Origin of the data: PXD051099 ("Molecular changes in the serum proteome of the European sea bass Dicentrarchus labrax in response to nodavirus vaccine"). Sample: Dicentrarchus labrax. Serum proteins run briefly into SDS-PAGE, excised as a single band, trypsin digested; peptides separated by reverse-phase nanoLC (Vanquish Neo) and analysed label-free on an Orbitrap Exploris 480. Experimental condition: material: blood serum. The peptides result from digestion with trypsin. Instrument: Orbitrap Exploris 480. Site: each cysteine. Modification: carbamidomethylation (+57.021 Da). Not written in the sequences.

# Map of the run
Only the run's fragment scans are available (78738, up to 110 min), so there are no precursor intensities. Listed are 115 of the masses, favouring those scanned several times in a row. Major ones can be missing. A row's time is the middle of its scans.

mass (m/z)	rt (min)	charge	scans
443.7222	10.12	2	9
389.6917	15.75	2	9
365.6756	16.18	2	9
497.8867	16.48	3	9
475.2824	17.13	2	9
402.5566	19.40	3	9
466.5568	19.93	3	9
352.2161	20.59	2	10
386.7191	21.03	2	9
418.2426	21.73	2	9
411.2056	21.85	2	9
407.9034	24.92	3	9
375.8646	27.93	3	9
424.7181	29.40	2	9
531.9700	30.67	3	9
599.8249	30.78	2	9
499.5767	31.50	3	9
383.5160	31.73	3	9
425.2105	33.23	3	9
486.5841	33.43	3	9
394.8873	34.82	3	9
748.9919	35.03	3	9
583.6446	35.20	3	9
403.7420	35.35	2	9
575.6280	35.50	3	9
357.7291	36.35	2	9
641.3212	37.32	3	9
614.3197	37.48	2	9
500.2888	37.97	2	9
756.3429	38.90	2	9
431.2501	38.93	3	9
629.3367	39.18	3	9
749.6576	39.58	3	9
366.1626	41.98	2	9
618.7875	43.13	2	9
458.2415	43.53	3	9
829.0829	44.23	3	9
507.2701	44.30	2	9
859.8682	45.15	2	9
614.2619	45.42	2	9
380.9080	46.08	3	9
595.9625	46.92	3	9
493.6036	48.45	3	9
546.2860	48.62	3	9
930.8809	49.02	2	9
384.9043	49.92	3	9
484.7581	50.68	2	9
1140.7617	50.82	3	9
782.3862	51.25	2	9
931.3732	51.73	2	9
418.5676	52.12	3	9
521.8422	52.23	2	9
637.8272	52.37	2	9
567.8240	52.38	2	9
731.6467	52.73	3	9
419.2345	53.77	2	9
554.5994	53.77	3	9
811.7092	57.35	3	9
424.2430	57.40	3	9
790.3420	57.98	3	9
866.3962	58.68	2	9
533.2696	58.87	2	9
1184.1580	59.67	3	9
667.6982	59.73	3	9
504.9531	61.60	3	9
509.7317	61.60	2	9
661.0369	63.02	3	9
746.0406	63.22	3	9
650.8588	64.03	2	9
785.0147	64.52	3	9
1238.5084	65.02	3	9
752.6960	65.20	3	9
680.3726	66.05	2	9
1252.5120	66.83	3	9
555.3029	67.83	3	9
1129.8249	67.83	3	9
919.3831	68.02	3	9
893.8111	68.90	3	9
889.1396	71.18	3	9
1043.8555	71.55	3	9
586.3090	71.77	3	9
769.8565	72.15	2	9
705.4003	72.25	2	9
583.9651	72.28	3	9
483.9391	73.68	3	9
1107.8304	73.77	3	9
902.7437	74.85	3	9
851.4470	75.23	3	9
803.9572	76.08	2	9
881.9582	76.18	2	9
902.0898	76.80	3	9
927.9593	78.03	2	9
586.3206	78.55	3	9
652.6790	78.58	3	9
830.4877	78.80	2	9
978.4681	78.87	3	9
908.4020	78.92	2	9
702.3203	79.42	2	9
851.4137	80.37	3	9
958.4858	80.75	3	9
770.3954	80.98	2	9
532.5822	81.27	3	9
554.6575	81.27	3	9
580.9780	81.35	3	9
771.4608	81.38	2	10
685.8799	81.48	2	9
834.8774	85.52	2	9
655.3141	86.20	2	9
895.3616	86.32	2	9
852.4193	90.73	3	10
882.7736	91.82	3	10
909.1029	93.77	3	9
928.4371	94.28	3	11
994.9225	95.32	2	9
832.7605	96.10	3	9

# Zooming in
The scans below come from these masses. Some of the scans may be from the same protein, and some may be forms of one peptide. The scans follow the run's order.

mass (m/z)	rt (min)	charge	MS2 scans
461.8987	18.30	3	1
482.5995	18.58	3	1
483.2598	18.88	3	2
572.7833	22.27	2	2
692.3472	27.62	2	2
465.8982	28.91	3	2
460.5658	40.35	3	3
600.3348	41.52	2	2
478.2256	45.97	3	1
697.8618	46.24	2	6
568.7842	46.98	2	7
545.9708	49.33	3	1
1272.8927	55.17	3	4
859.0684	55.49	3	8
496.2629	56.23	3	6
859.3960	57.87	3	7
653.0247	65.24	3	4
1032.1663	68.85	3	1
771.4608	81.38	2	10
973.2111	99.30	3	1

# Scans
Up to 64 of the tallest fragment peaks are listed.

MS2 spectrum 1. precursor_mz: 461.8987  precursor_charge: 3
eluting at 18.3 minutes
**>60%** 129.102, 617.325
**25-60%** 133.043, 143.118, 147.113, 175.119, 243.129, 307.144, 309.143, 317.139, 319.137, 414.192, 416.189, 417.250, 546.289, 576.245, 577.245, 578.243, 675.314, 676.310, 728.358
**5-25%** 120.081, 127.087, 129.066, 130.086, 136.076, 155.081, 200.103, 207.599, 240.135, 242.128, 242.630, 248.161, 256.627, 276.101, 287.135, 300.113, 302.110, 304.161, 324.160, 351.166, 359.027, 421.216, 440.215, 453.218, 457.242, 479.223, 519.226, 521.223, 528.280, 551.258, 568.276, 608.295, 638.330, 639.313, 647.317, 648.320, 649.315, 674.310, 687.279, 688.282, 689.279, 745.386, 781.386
Match: (pyro)-QKEAQAQAELER (confidence 99%)
From: B30.2/SPRY domain-containing protein (si:ch211-14a17.10, A0A8P4GA14)
Peak assignments:
mz,ion
617.325,y5
728.358,y6-NH3
175.119,y1
546.289,y4
417.250,y3
304.161,y2
745.386,y6
440.215,b4
351.166,b3-H2O
457.242,internal-KEAQ
287.135,y2-NH3
528.280,y4-H2O
240.135,b2
568.276,b5
639.313,b6

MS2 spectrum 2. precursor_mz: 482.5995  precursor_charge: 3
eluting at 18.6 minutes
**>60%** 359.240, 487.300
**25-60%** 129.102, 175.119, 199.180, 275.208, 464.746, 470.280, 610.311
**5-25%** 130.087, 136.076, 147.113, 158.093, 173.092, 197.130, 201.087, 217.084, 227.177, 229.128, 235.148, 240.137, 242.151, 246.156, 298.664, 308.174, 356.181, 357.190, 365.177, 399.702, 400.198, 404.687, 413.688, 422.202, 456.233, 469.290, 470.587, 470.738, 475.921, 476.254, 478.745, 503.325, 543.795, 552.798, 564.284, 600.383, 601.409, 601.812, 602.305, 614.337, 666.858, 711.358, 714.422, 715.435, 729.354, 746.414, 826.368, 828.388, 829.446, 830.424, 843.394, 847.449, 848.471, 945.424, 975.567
Match: IIDEKTNELDKK (confidence 99%)
From: B30.2/SPRY domain-containing protein (si:ch211-14a17.10, A0A8P4GA14)
Peak assignments:
mz,ion
129.102,y1-H2O
199.180,a2
610.311,y10++
275.208,y2
666.858,y11++
847.449,y7
552.798,y9++
147.113,y1
543.795,y9-H2O++
829.446,y7-H2O
130.087,y1-NH3
830.424,y7-NH3
746.414,y6
227.177,b2
503.325,y4
308.174,y5-NH3++
Apparently also in the isolation window: AERKEDNLQLAR, 3+, precursor 481.59. Ions: y1 175.119, b2 201.087, y2 246.156, b3 357.190, y3 359.240, y4 487.300, y5 600.383, y6 714.422, b6 729.354, b7 843.394

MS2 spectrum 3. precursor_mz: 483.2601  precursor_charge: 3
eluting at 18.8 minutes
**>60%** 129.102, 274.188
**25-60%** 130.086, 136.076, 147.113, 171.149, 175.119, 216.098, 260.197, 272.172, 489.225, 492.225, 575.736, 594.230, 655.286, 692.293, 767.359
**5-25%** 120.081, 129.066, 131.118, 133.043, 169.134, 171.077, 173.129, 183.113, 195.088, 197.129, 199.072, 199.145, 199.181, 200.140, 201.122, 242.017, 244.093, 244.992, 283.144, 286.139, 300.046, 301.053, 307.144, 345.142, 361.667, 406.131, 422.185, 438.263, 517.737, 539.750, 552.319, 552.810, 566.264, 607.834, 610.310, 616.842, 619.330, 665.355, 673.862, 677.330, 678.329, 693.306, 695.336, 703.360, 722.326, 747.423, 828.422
Match: TNELDKKTEELK (confidence 99%)
From: B30.2/SPRY domain-containing protein (si:ch211-14a17.10, A0A8P4GA14)
Peak assignments:
mz,ion
129.102,y1-H2O
147.113,y1
260.197,y2
130.086,y1-NH3
216.098,b2
438.263,y7++
673.862,y11++
607.834,y10-H2O++
616.842,y10++
619.330,y5
665.355,y11-NH3++
747.423,y6
552.319,y9++
199.072,b2-NH3
345.142,b3

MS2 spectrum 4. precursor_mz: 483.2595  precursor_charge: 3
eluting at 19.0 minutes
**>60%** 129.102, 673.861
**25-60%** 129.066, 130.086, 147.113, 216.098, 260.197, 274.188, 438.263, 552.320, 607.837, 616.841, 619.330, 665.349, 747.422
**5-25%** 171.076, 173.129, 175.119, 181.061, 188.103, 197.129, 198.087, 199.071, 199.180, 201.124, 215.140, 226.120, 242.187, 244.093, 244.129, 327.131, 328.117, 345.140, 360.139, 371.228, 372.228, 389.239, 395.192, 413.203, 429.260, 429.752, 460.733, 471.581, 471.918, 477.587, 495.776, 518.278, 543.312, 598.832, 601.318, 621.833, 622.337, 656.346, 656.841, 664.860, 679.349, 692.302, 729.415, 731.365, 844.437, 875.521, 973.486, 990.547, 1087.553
Same precursor as scan 3 and at about the same time. Shared peaks include that scan's y1, y2, y5, y6, y7++, y9++, y10++ and y11++.
Match: TNELDKKTEELK (confidence 99%)
From: B30.2/SPRY domain-containing protein (si:ch211-14a17.10, A0A8P4GA14)
Peak assignments:
mz,ion
129.102,y1-H2O
673.861,y11++
147.113,y1
216.098,b2
260.197,y2
616.841,y10++
607.837,y10-H2O++
619.330,y5
438.263,y7++
552.320,y9++
747.422,y6
130.086,y1-NH3
665.349,y11-NH3++
477.587,prec-NH3+++
495.776,y8++
345.140,b3
990.547,y8
199.071,b2-NH3
244.093,internal-NE
518.278,y4
188.103,a2
429.752,y7-NH3++
875.521,y7
729.415,y6-H2O
244.129,internal-DK
328.117,b3-NH3
360.139,internal-TEE
198.087,b2-H2O
389.239,y3
242.187,y2-H2O
664.860,y11-H2O++
429.260,y7-H2O++
371.228,y3-H2O
601.318,y5-H2O
543.312,y9-H2O++
327.131,b3-H2O

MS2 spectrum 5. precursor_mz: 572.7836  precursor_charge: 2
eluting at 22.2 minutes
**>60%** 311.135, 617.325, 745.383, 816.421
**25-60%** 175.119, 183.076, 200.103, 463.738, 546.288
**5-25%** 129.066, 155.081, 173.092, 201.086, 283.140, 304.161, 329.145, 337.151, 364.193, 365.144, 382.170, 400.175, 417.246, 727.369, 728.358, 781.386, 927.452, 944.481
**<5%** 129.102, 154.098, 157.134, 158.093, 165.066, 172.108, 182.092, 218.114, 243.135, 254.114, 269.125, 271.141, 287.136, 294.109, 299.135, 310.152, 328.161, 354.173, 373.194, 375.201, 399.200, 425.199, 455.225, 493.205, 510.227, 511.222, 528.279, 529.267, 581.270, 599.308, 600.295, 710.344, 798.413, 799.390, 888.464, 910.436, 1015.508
Relative to scan 1, this peptide measures about 239.12 Da lighter. The peaks in common include that scan's y1, y2, y3, y4, y5 and y6. Moved by the same mass: that scan's b5 to 329.145 (b3 here).
Match: EAQAQAELER (confidence 99%)
From: B30.2/SPRY domain-containing protein (si:ch211-14a17.10, A0A8P4GA14)
Peak assignments:
mz,ion
816.421,y7
311.135,b3-H2O
617.325,y5
745.383,y6
183.076,b2-H2O
546.288,y4
200.103,internal-AQ
175.119,y1
463.738,y8-H2O++
417.246,y3
173.092,a2
728.358,y6-NH3
382.170,b4-H2O
944.481,y8
329.145,b3
304.161,y2
201.086,b2
927.452,y8-NH3
727.369,y6-H2O
364.193,y6-H2O++
172.108,internal-AQ-CO
528.279,y4-H2O
799.390,y7-NH3
581.270,b6-H2O
510.227,b5-H2O
287.136,y2-NH3
399.200,internal-AQAQ
328.161,internal-QAQ
271.141,internal-AQA
158.093,y1-NH3
1015.508,y9
243.135,internal-EL
600.295,y5-NH3
373.194,y6++
798.413,y7-H2O

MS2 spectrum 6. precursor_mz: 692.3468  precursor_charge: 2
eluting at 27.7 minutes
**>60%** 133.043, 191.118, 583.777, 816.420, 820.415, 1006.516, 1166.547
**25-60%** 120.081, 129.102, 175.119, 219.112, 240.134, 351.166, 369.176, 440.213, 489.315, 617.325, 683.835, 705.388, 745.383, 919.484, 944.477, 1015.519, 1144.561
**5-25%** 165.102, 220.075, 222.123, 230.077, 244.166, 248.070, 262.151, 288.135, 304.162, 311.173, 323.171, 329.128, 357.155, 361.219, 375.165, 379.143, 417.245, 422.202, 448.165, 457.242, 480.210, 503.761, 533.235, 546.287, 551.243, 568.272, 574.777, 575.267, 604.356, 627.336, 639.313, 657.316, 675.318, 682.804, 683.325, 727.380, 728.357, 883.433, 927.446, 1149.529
The same neutral mass as scan 1, in a different charge state, but 9 min later. Shared peaks include that scan's b5, b6, y1, y2, y3, y4, y5 and y6.
Match: (pyro)-QKEAQAQAELER (confidence 99%)
From: B30.2/SPRY domain-containing protein (si:ch211-14a17.10, A0A8P4GA14)
Peak assignments:
mz,ion
816.420,y7
745.383,y6
944.477,y8
617.325,y5
1015.519,y9
175.119,y1
240.134,b2
351.166,b3-H2O
683.835,prec-NH3++
369.176,b3
440.213,b4
1144.561,y10
417.245,y3
546.287,y4
927.446,y8-NH3
551.243,b5-NH3
568.272,b5
222.123,b2-H2O
639.313,b6
728.357,y6-NH3
422.202,b4-H2O
304.162,y2
457.242,internal-KEAQ
727.380,y6-H2O

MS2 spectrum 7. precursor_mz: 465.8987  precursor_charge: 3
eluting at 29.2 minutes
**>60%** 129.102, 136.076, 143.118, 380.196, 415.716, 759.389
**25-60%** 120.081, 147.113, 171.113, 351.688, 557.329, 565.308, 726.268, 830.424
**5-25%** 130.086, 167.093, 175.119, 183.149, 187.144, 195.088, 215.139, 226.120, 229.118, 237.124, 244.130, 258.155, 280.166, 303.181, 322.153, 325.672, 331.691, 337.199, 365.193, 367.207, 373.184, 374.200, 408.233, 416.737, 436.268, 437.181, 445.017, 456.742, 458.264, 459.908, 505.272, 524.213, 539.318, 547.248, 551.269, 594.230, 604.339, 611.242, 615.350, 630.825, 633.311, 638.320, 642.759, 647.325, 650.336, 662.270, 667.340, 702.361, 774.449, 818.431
Match: DKTLVLDSSDM(ox)R (confidence 90%)
From: B30.2/SPRY domain-containing protein (si:ch211-14a17.10, A0A8P4GA14)
Peak assignments:
mz,ion
557.329,b5
726.268,y6
662.270,y6-CH4SO
611.242,y5
547.248,y5-CH4SO
258.155,y2-CH4SO
458.264,b4
175.119,y1
322.153,y2
524.213,y4
437.181,y3
539.318,b5-H2O
594.230,y5-NH3
373.184,y3-CH4SO
226.120,b2-H2O
244.130,b2

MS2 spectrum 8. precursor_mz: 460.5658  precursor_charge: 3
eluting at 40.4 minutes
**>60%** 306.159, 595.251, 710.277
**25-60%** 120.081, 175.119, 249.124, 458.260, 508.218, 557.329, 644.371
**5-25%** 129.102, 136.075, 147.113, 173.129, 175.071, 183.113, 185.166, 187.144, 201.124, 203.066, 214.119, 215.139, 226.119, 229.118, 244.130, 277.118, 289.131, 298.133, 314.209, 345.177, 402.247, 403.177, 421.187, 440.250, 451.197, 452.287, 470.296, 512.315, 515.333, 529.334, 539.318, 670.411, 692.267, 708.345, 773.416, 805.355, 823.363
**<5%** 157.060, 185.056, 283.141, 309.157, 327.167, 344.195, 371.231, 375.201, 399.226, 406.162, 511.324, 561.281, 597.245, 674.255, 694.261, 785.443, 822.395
Relative to scan 7, the neutral mass is about 16.00 Da lighter. Recurring here: scan 7's b2, b4, b5 and y1. Shifted by that mass: that scan's y2 to 306.159, y3 to 421.187, y4 to 508.218, y5 to 595.251, y6 to 710.277.
Match: DKTLVLDSSDMR (confidence 99%)
From: B30.2/SPRY domain-containing protein (si:ch211-14a17.10, A0A8P4GA14)
Peak assignments:
mz,ion
306.159,y2
710.277,y6
595.251,y5
557.329,b5
458.260,b4
175.119,y1
508.218,y4
692.267,y6-H2O
421.187,y3
229.118,internal-LD
539.318,b5-H2O
823.363,y7
215.139,internal-TL
529.334,a5
244.130,b2
175.071,internal-SS
440.250,b4-H2O
226.119,b2-H2O
805.355,y7-H2O
187.144,internal-TL-CO
203.066,internal-DS
345.177,b3
289.131,y2-NH3
670.411,b6
314.209,internal-TLV
201.124,internal-LD-CO
403.177,y3-H2O
185.056,internal-DS-H2O
327.167,b3-H2O
785.443,b7
157.060,internal-SS-H2O
Apparently also in the isolation window: FEEILNR, 2+, precursor 460.75. Ions: b2 277.118, y3 402.247, b3 406.162, y4 515.333, y5 644.371, y6 773.416

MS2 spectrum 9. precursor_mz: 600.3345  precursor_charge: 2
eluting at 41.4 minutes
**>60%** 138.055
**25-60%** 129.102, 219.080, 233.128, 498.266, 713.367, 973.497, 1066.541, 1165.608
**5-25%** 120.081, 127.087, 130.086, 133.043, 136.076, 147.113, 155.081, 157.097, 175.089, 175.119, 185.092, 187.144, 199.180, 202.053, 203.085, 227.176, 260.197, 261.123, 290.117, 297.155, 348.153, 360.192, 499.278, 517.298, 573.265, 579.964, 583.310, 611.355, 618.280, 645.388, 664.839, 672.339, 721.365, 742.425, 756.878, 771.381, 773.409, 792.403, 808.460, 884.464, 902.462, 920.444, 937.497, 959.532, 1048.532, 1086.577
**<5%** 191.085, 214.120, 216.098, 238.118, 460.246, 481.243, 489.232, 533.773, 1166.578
Match: ILAQ(deam)QEEIVR (confidence 70%)
From: B30.2/SPRY domain-containing protein (si:ch211-14a17.10, A0A8P4GA14), if the peptide is right
Peak assignments:
mz,ion
973.497,y8
199.180,a2
902.462,y7
175.119,y1
227.176,b2
773.409,y6
1086.577,y9

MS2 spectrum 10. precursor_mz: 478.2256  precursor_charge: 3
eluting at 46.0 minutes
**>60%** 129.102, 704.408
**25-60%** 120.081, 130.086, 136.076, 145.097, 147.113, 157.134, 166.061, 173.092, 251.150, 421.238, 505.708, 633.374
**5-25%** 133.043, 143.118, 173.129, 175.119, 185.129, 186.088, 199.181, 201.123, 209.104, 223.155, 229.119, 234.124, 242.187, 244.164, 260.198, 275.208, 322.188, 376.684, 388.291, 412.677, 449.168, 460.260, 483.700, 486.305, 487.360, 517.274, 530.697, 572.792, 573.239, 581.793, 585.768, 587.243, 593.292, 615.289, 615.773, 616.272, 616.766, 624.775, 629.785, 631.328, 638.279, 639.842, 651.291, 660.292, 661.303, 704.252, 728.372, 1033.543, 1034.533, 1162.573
Match: LANVATTDADYIK with a calcium ion in place of two protons (+37.947 Da) (unlocalised) (confidence 40%)
From: B30.2/SPRY domain-containing protein (si:ch211-14a17.10, A0A8P4GA14), if the peptide is right
Peak assignments:
mz,ion
129.102,y1-H2O
136.076,imm. Y
147.113,y1
130.086,y1-NH3
157.134,a2
660.292,y12++
651.291,y12-H2O++
616.272,y11-H2O++ 13C
185.129,b2
624.775,y11++
260.198,y2
615.773,y11-H2O++
242.187,y2-H2O

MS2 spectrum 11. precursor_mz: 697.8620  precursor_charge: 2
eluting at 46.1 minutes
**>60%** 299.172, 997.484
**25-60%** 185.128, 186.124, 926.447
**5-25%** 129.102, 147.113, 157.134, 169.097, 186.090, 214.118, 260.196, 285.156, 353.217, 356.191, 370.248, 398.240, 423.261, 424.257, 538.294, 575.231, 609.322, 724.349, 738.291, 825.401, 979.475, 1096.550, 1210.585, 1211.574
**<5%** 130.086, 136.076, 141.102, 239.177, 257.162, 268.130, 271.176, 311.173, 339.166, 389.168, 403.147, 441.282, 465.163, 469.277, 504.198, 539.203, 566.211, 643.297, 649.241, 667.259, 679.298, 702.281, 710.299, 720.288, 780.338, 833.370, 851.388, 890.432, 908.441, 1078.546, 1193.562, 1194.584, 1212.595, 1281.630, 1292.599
Match: LANVATTDADYIK (confidence 99%)
From: B30.2/SPRY domain-containing protein (si:ch211-14a17.10, A0A8P4GA14)
Peak assignments:
mz,ion
997.484,y9
299.172,b3
926.447,y8
186.124,internal-NV-CO
185.128,b2
157.134,a2
370.248,a4
825.401,y7
214.118,internal-NV
1096.550,y10
285.156,internal-ANV
609.322,y5
398.240,b4
423.261,y3
979.475,y9-H2O
1210.585,y11
147.113,y1
724.349,y6
260.196,y2
538.294,y4
129.102,y1-H2O
356.191,internal-ANVA
1281.630,y12
469.277,b5
1193.562,y11-NH3
130.086,y1-NH3
136.076,imm. Y
441.282,a5
403.147,internal-TDAD
1078.546,y10-H2O
908.441,y8-H2O
465.163,internal-DADY
389.168,internal-ATTD
271.176,a3

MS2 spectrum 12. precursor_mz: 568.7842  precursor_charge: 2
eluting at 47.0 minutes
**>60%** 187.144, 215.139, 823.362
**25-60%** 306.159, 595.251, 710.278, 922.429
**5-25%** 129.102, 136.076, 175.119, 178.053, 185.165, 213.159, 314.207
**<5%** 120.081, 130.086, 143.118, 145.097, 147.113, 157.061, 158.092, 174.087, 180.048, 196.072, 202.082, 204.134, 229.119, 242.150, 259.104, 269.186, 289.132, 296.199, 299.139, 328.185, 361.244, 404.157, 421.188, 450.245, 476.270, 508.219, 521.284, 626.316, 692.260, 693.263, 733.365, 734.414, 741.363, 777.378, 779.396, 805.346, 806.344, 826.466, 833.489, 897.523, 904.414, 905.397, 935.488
Compared with scan 8, this peptide measures about 243.12 Da lighter. Shared peaks include that scan's y1, y2, y3, y4, y5, y6 and y7. Shifted by that mass: that scan's b4 to 215.139 (b2 here), b5 to 314.207 (b3 here).
Match: TLVLDSSDMR (confidence 99%)
From: B30.2/SPRY domain-containing protein (si:ch211-14a17.10, A0A8P4GA14)
Peak assignments:
mz,ion
187.144,a2
215.139,b2
823.362,y7
922.429,y8
710.278,y6
306.159,y2
595.251,y5
314.207,b3
185.165,internal-LV-CO
213.159,internal-LV
175.119,y1
508.219,y4
289.132,y2-NH3
805.346,y7-H2O
904.414,y8-H2O
328.185,internal-VLD
692.260,y6-H2O
404.157,y3-NH3
905.397,y8-NH3
158.092,y1-NH3
421.188,y3
229.119,internal-LD
296.199,b3-H2O

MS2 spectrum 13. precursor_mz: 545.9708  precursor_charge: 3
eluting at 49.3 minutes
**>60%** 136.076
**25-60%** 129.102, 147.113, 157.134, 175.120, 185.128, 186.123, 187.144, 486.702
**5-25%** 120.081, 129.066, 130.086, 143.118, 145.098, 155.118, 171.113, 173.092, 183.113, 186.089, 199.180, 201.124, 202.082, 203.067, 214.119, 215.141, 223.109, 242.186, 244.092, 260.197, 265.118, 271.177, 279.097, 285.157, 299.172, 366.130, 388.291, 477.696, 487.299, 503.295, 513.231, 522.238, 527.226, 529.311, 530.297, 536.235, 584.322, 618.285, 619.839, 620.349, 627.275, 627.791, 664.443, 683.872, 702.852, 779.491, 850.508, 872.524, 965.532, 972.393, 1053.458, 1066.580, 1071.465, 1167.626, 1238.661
Against scan 11, this peptide measures about 241.18 Da heavier. Recurring here: that scan's b2, b3, y1 and y2. Shifted by that mass: that scan's y3 to 664.443 (y5 here), y5 to 850.508 (y7 here), y6 to 965.532 (y8 here), y7 to 1066.580 (y9 here), y8 to 1167.626 (y10 here).
Match: LANVATTDADYIKIK (confidence 99%)
From: B30.2/SPRY domain-containing protein (si:ch211-14a17.10, A0A8P4GA14)
Peak assignments:
mz,ion
136.076,imm. Y
129.102,y1-H2O
157.134,a2
147.113,y1
185.128,b2
1167.626,y10
130.086,y1-NH3
1066.580,y9
1238.661,y11
299.172,b3
388.291,y3
285.157,internal-ANV
850.508,y7
965.532,y8
260.197,y2
619.839,y11++
584.322,y10++
242.186,y2-H2O
664.443,y5
271.177,a3

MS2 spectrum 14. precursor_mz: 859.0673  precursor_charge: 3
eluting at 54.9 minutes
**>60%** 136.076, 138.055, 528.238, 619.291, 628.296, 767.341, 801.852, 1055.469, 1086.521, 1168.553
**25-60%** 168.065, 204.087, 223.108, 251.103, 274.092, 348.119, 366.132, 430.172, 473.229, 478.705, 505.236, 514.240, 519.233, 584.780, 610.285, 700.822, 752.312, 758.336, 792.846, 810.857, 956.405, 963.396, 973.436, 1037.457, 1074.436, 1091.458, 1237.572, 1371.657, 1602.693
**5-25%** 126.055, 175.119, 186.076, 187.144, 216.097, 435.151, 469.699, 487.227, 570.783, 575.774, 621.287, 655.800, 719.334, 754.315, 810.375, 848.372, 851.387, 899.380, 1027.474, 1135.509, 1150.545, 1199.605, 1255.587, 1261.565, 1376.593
Match: TLTDHQNYLIDGIQDENNENTK (confidence 99%)
From: B30.2/SPRY domain-containing protein (si:ch211-14a17.10, A0A8P4GA14)
Peak assignments:
mz,ion
1086.521,b9
136.076,imm. Y
973.436,b8
963.396,y8
478.705,b8-NH3++
1091.458,y9
1074.436,y9-NH3
1371.657,b12
473.229,y4-H2O
956.405,b8-NH3
1237.572,y21++
810.375,b7
1376.593,y12
848.372,y7
187.144,a2
719.334,y6
1199.605,b10
487.227,b8++
1261.565,y11

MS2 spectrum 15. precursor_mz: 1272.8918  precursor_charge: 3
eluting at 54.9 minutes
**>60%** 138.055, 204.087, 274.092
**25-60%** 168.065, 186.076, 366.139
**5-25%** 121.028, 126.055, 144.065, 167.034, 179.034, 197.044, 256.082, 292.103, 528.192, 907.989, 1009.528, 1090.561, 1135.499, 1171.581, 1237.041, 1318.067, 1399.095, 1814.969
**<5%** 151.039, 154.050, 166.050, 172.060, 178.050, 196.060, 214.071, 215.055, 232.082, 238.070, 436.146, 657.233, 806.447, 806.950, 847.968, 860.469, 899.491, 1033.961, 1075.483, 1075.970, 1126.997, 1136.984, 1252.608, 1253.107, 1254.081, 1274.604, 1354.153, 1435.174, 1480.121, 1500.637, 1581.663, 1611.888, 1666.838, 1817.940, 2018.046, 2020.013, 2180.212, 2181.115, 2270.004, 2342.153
Match: unidentified

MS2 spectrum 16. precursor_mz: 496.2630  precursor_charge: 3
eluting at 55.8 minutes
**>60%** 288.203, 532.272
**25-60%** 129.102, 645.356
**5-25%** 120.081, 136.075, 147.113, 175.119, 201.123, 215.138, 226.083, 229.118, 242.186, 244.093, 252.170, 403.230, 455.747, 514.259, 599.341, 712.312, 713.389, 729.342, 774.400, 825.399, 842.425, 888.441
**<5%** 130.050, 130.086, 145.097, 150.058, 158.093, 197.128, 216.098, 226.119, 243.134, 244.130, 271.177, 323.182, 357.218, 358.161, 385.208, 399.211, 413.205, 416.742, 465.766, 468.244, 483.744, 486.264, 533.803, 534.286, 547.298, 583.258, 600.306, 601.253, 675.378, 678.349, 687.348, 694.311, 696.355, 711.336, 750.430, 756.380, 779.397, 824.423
Match: IKDLENELEDIR (confidence 99%)
From: B30.2/SPRY domain-containing protein (si:ch211-14a17.10, A0A8P4GA14)
Peak assignments:
mz,ion
288.203,y2
532.272,y4
645.356,y5
175.119,y1
403.230,y3
842.425,b7
201.123,internal-DL-CO
514.259,y4-H2O
825.399,b7-NH3
713.389,b6
774.400,y6
244.093,internal-EN
242.186,b2
599.341,b5
215.138,internal-LE-CO
229.118,internal-DL
226.083,internal-EN-H2O
888.441,y7
243.134,internal-LE
358.161,internal-DLE
696.355,b6-NH3
323.182,y5++
158.093,y1-NH3
271.177,y2-NH3
687.348,y11++
678.349,y11-H2O++
216.098,internal-EN-CO
244.130,internal-KD
413.205,b7-NH3++

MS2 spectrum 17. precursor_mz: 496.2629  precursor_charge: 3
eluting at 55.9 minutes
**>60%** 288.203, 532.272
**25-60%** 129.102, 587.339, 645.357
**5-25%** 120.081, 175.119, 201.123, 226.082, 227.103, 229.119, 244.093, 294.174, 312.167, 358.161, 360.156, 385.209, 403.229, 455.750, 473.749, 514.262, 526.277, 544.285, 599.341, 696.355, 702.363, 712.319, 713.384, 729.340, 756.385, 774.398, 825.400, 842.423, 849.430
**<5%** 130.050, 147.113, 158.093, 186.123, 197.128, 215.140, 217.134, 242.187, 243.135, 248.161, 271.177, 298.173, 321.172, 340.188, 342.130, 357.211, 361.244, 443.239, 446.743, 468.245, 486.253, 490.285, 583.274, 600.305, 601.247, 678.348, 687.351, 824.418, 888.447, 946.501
The same precursor as scan 16 and at about the same time. The peaks in common include that scan's y1, y2, y3, y4, y5, y6, y7 and y11++.
Match: IKDLENELEDIR (confidence 98%)
From: B30.2/SPRY domain-containing protein (si:ch211-14a17.10, A0A8P4GA14)
Peak assignments:
mz,ion
288.203,y2
532.272,y4
645.357,y5
403.229,y3
175.119,y1
842.423,b7
514.262,y4-H2O
713.384,b6
201.123,internal-DL-CO
774.398,y6
825.400,b7-NH3
244.093,internal-EN
226.082,internal-EN-H2O
599.341,b5
756.385,y6-H2O
358.161,internal-DLE
229.119,internal-DL
696.355,b6-NH3
888.447,y7
340.188,b3-NH3
486.253,internal-KDLE
242.187,b2
357.211,b3
687.351,y11++
678.348,y11-H2O++
243.135,internal-LE
158.093,y1-NH3
271.177,y2-NH3
215.140,internal-LE-CO
824.418,b7-H2O
Apparently also in the isolation window: GKWATPFDPELTK, 3+, precursor 497.26. Ions: y1 147.113, b2 186.123, y2 248.161, y3 361.244, b4 443.239, y4 490.285, b5 544.285, y5 587.339, y6 702.363, y7 849.430

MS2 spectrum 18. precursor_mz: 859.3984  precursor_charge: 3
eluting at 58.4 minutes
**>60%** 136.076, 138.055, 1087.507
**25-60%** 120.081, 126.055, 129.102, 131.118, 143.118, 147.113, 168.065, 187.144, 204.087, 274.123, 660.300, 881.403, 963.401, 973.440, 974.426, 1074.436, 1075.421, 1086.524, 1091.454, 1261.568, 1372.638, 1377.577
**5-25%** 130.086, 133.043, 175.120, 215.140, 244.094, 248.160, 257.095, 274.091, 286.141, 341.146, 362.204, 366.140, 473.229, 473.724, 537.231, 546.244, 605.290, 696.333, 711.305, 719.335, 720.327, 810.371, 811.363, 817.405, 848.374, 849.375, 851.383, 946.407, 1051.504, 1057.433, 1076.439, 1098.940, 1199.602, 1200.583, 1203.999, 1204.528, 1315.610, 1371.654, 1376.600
Against scan 14, this peptide measures about 0.99 Da heavier. The peaks in common include that scan's y6, y7, y8, y9, y11 and y12. Shifted by that mass: scan 14's b7 to 811.363, b8 to 974.426, b9 to 1087.507, b10 to 1200.583, b12 to 1372.638.
Match: TLTDHQN(deam)YLIDGIQDENNENTK (confidence 75%); alternatively TLTDHQNYLIDGIQDENNENTK with an M+1 precursor (confidence 5%)
The 1 Da shift has two readings: isotope or deamidation.
From: B30.2/SPRY domain-containing protein (si:ch211-14a17.10, A0A8P4GA14)
Peak assignments for the first candidate:
mz,ion
136.076,imm. Y
1087.507,b9
1091.454,y9
974.426,b8
963.401,y8
187.144,a2
1074.436,y9-NH3
1372.638,b12
129.102,y1-H2O
147.113,y1
1261.568,y11
1200.583,b10
362.204,y3
1376.600,y12
811.363,b7
849.375,y7 13C
848.374,y7
215.140,b2
286.141,internal-IDG
1315.610,b11
537.231,y9-H2O++
473.229,y4-H2O
248.160,y2
244.094,internal-QN(deam)
696.333,b6
719.335,y6
605.290,y5
130.086,y1-NH3

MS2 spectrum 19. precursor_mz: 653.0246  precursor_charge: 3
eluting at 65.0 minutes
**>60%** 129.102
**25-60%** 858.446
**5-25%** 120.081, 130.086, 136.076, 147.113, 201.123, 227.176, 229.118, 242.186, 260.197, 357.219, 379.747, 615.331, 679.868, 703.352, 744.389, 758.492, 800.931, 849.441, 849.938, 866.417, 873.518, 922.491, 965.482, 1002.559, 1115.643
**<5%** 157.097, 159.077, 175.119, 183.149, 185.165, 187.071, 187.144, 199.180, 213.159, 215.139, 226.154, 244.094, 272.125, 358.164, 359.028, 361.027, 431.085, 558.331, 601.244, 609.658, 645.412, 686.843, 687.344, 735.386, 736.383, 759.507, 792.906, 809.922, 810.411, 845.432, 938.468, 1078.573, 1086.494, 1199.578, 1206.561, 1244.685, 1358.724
Compared with scan 16, this peptide measures about 470.28 Da heavier. Recurring here: that scan's b2. Shifted by that mass, divided by the ion's charge: that scan's y2 to 758.492 (y6 here), y3 to 873.518 (y7 here), y4 to 1002.559 (y8 here), y5 to 1115.643 (y9 here), y5++ to 558.331 (y9++ here).
Match: IKDLENELEDIRTQIK (confidence 99%)
From: B30.2/SPRY domain-containing protein (si:ch211-14a17.10, A0A8P4GA14)
Peak assignments:
mz,ion
129.102,y1-H2O
858.446,y14++
379.747,y6++
615.331,y15+++
147.113,y1
800.931,y13++
744.389,y12++
1002.559,y8
201.123,internal-DL-CO
922.491,y15++
758.492,y6
242.186,b2
1115.643,y9
130.086,y1-NH3
849.938,y14-NH3++
679.868,y11++
849.441,b14++
260.197,y2
873.518,y7
229.118,internal-DL
244.094,internal-EN
735.386,y12-H2O++
1358.724,y11
1244.685,y10
1199.578,b10
358.164,internal-DLE
558.331,y9++

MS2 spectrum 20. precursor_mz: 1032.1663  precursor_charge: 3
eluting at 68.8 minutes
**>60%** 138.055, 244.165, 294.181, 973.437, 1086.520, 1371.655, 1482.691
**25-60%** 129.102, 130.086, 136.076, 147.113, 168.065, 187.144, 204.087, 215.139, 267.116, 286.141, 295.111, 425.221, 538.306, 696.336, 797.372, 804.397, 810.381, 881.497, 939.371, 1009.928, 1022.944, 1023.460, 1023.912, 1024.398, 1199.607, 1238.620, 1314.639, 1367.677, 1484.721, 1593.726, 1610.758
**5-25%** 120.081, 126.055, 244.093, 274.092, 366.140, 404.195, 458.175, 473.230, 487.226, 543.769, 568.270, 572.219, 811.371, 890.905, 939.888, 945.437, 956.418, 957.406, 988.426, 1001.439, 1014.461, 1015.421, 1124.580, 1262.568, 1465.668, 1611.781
Against scan 14, the neutral mass is about 519.30 Da heavier. The peaks in common include scan 14's b7, b8, b8++, b9, b10 and b12. Moved by the same mass: that scan's y6 to 1238.620 (y10 here), y7 to 1367.677 (y11 here), y8 to 1482.691 (y12 here), y9 to 1610.758 (y13 here).
Match: TLTDHQNYLIDGIQDENNENTKLMFK (confidence 99%)
From: B30.2/SPRY domain-containing protein (si:ch211-14a17.10, A0A8P4GA14)
Peak assignments:
mz,ion
1086.520,b9
973.437,b8
1371.655,b12
294.181,y2
1482.691,y12
1199.607,b10
129.102,y1-H2O
147.113,y1
1484.721,b13
1314.639,b11
425.221,y3
136.076,imm. Y
187.144,a2
1238.620,y10
538.306,y4
1610.758,y13
810.381,b7
1593.726,y13-NH3
881.497,y7
286.141,internal-IDG
797.372,y13-NH3++
1367.677,y11
696.336,b6
130.086,y1-NH3
215.139,b2
487.226,b8++
568.270,b5
543.769,b9++
1124.580,y9
1465.668,y12-NH3
120.081,imm. F
956.418,b8-NH3
244.093,internal-QD
945.437,a8

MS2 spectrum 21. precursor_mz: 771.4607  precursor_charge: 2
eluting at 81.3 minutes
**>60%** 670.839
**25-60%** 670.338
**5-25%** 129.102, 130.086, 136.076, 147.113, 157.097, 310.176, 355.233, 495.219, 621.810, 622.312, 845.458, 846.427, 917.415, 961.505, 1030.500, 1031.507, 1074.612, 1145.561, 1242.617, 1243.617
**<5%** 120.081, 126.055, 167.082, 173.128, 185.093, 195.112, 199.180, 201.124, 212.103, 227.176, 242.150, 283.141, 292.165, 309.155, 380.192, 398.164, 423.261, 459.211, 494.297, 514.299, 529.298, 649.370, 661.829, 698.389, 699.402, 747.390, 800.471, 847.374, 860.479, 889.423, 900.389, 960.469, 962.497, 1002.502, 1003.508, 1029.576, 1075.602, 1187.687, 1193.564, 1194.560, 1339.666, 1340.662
Match: LLQIITIQTEIEK (confidence 90%)
From: B30.2/SPRY domain-containing protein (si:ch211-14a17.10, A0A8P4GA14)
Peak assignments:
mz,ion
147.113,y1
129.102,y1-H2O
355.233,b3
130.086,y1-NH3
1074.612,y9
529.298,y9-NH3++
199.180,a2
1187.687,y10
747.390,y6
227.176,b2
860.479,y7
649.370,y11-H2O++
Apparently also in the isolation window: LSPPNADFGFALYK, 2+, precursor 770.40. Ions: b2 201.124, y2 310.176, y3 423.261, y4 494.297, y6 698.389, y7 845.458, y10 1145.561, y11 1242.617, y12 1339.666

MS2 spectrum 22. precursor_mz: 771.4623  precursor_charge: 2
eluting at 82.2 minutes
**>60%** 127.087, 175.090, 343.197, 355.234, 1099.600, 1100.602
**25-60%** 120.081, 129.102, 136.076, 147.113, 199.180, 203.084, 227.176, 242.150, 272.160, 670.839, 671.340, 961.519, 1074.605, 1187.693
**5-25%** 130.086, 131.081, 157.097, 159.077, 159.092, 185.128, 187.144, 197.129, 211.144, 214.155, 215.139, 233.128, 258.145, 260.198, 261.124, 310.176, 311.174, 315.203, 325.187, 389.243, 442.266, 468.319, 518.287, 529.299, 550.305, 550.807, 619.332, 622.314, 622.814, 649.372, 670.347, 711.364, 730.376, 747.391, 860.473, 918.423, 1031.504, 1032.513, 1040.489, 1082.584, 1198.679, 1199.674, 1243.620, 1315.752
The same precursor as scan 21. The peaks in common include scan 21's b2, b3, y1, y6, y7, y9 and y10.
Match: LLQIITIQTEIEK (confidence 99%)
From: B30.2/SPRY domain-containing protein (si:ch211-14a17.10, A0A8P4GA14)
Peak assignments:
mz,ion
355.234,b3
343.197,internal-TIQ
1074.605,y9
961.519,y8
129.102,y1-H2O
199.180,a2
147.113,y1
1187.693,y10
227.176,b2
747.391,y6
860.473,y7
130.086,y1-NH3
468.319,b4
619.332,y5
1315.752,y11
649.372,y11-H2O++
325.187,internal-TIQ-H2O
529.299,y9-NH3++
389.243,y3
518.287,y4
258.145,y2-H2O

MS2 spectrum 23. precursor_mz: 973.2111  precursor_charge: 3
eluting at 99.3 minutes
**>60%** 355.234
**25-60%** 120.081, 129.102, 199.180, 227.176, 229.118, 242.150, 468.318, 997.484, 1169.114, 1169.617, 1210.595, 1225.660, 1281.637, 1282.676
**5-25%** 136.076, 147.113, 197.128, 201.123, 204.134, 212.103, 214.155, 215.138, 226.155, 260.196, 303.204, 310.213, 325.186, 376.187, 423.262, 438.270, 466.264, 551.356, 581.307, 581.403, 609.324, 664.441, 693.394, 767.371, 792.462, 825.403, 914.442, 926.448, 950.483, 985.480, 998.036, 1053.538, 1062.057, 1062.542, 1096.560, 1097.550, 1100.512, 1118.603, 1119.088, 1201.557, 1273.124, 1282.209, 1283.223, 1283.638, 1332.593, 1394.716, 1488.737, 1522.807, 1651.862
Relative to scan 22, this peptide measures about 1375.70 Da heavier. The peaks in common include scan 22's b2, b3, b4 and y1.
Match: LLQIITIQTEIEKLANVATTDADYIK (confidence 99%)
From: B30.2/SPRY domain-containing protein (si:ch211-14a17.10, A0A8P4GA14)
Peak assignments:
mz,ion
355.234,b3
199.180,a2
1169.617,y21++ 13C
997.484,y9
242.150,internal-LQ
468.318,b4
227.176,b2
1281.637,y12
1225.660,y22++
129.102,y1-H2O
1169.114,y21++
1210.595,y11
136.076,imm. Y
926.448,y8
1394.716,y13
214.155,internal-LQ-CO
147.113,y1
609.324,y5
1062.057,y19++
1053.538,y19-NH3++
423.262,y3
825.403,y7
1096.560,y10
1651.862,y15
1118.603,y20++
1282.209,y23++
664.441,b6-H2O
197.128,internal-IT-H2O
260.196,y2
581.403,b5
1522.807,y14
215.138,internal-IT

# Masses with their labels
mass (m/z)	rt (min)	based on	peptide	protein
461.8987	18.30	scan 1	(pyro)-QKEAQAQAELER	si:ch211-14a17.10
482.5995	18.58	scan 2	IIDEKTNELDKK	si:ch211-14a17.10
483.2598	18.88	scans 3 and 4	TNELDKKTEELK	si:ch211-14a17.10
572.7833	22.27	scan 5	EAQAQAELER	si:ch211-14a17.10
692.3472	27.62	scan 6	(pyro)-QKEAQAQAELER	si:ch211-14a17.10
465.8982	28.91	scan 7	DKTLVLDSSDM(ox)R	si:ch211-14a17.10
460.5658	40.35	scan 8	DKTLVLDSSDMR	si:ch211-14a17.10
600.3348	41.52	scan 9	ILAQ(deam)QEEIVR (uncertain)	si:ch211-14a17.10, if the peptide is right
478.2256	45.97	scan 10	LANVATTDADYIK with a calcium ion in place of two protons (+37.947 Da) (unlocalised) (only a guess)	si:ch211-14a17.10, if the peptide is right
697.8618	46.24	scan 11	LANVATTDADYIK	si:ch211-14a17.10
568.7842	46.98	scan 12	TLVLDSSDMR	si:ch211-14a17.10
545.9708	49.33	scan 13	LANVATTDADYIKIK	si:ch211-14a17.10
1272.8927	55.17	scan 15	not assigned	-
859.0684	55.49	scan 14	TLTDHQNYLIDGIQDENNENTK	si:ch211-14a17.10
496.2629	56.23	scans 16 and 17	IKDLENELEDIR	si:ch211-14a17.10
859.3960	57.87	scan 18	TLTDHQN(deam)YLIDGIQDENNENTK (uncertain)	si:ch211-14a17.10
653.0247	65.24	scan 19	IKDLENELEDIRTQIK	si:ch211-14a17.10
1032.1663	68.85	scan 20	TLTDHQNYLIDGIQDENNENTKLMFK	si:ch211-14a17.10
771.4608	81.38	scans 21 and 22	LLQIITIQTEIEK	si:ch211-14a17.10
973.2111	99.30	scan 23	LLQIITIQTEIEKLANVATTDADYIK	si:ch211-14a17.10

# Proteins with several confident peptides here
- Scans 1, 2, 3, 4, 5, 6, 7, 8, 11, 12, 13, 14, 16, 17, 18, 19, 20, 21, 22 and 23: 14 peptides of B30.2/SPRY domain-containing protein (si:ch211-14a17.10, A0A8P4GA14). These scans cover residues 1053-1069, 1078-1131 and 1145-1184 of its 1580 residues. Scans 9 and 10 may belong here too.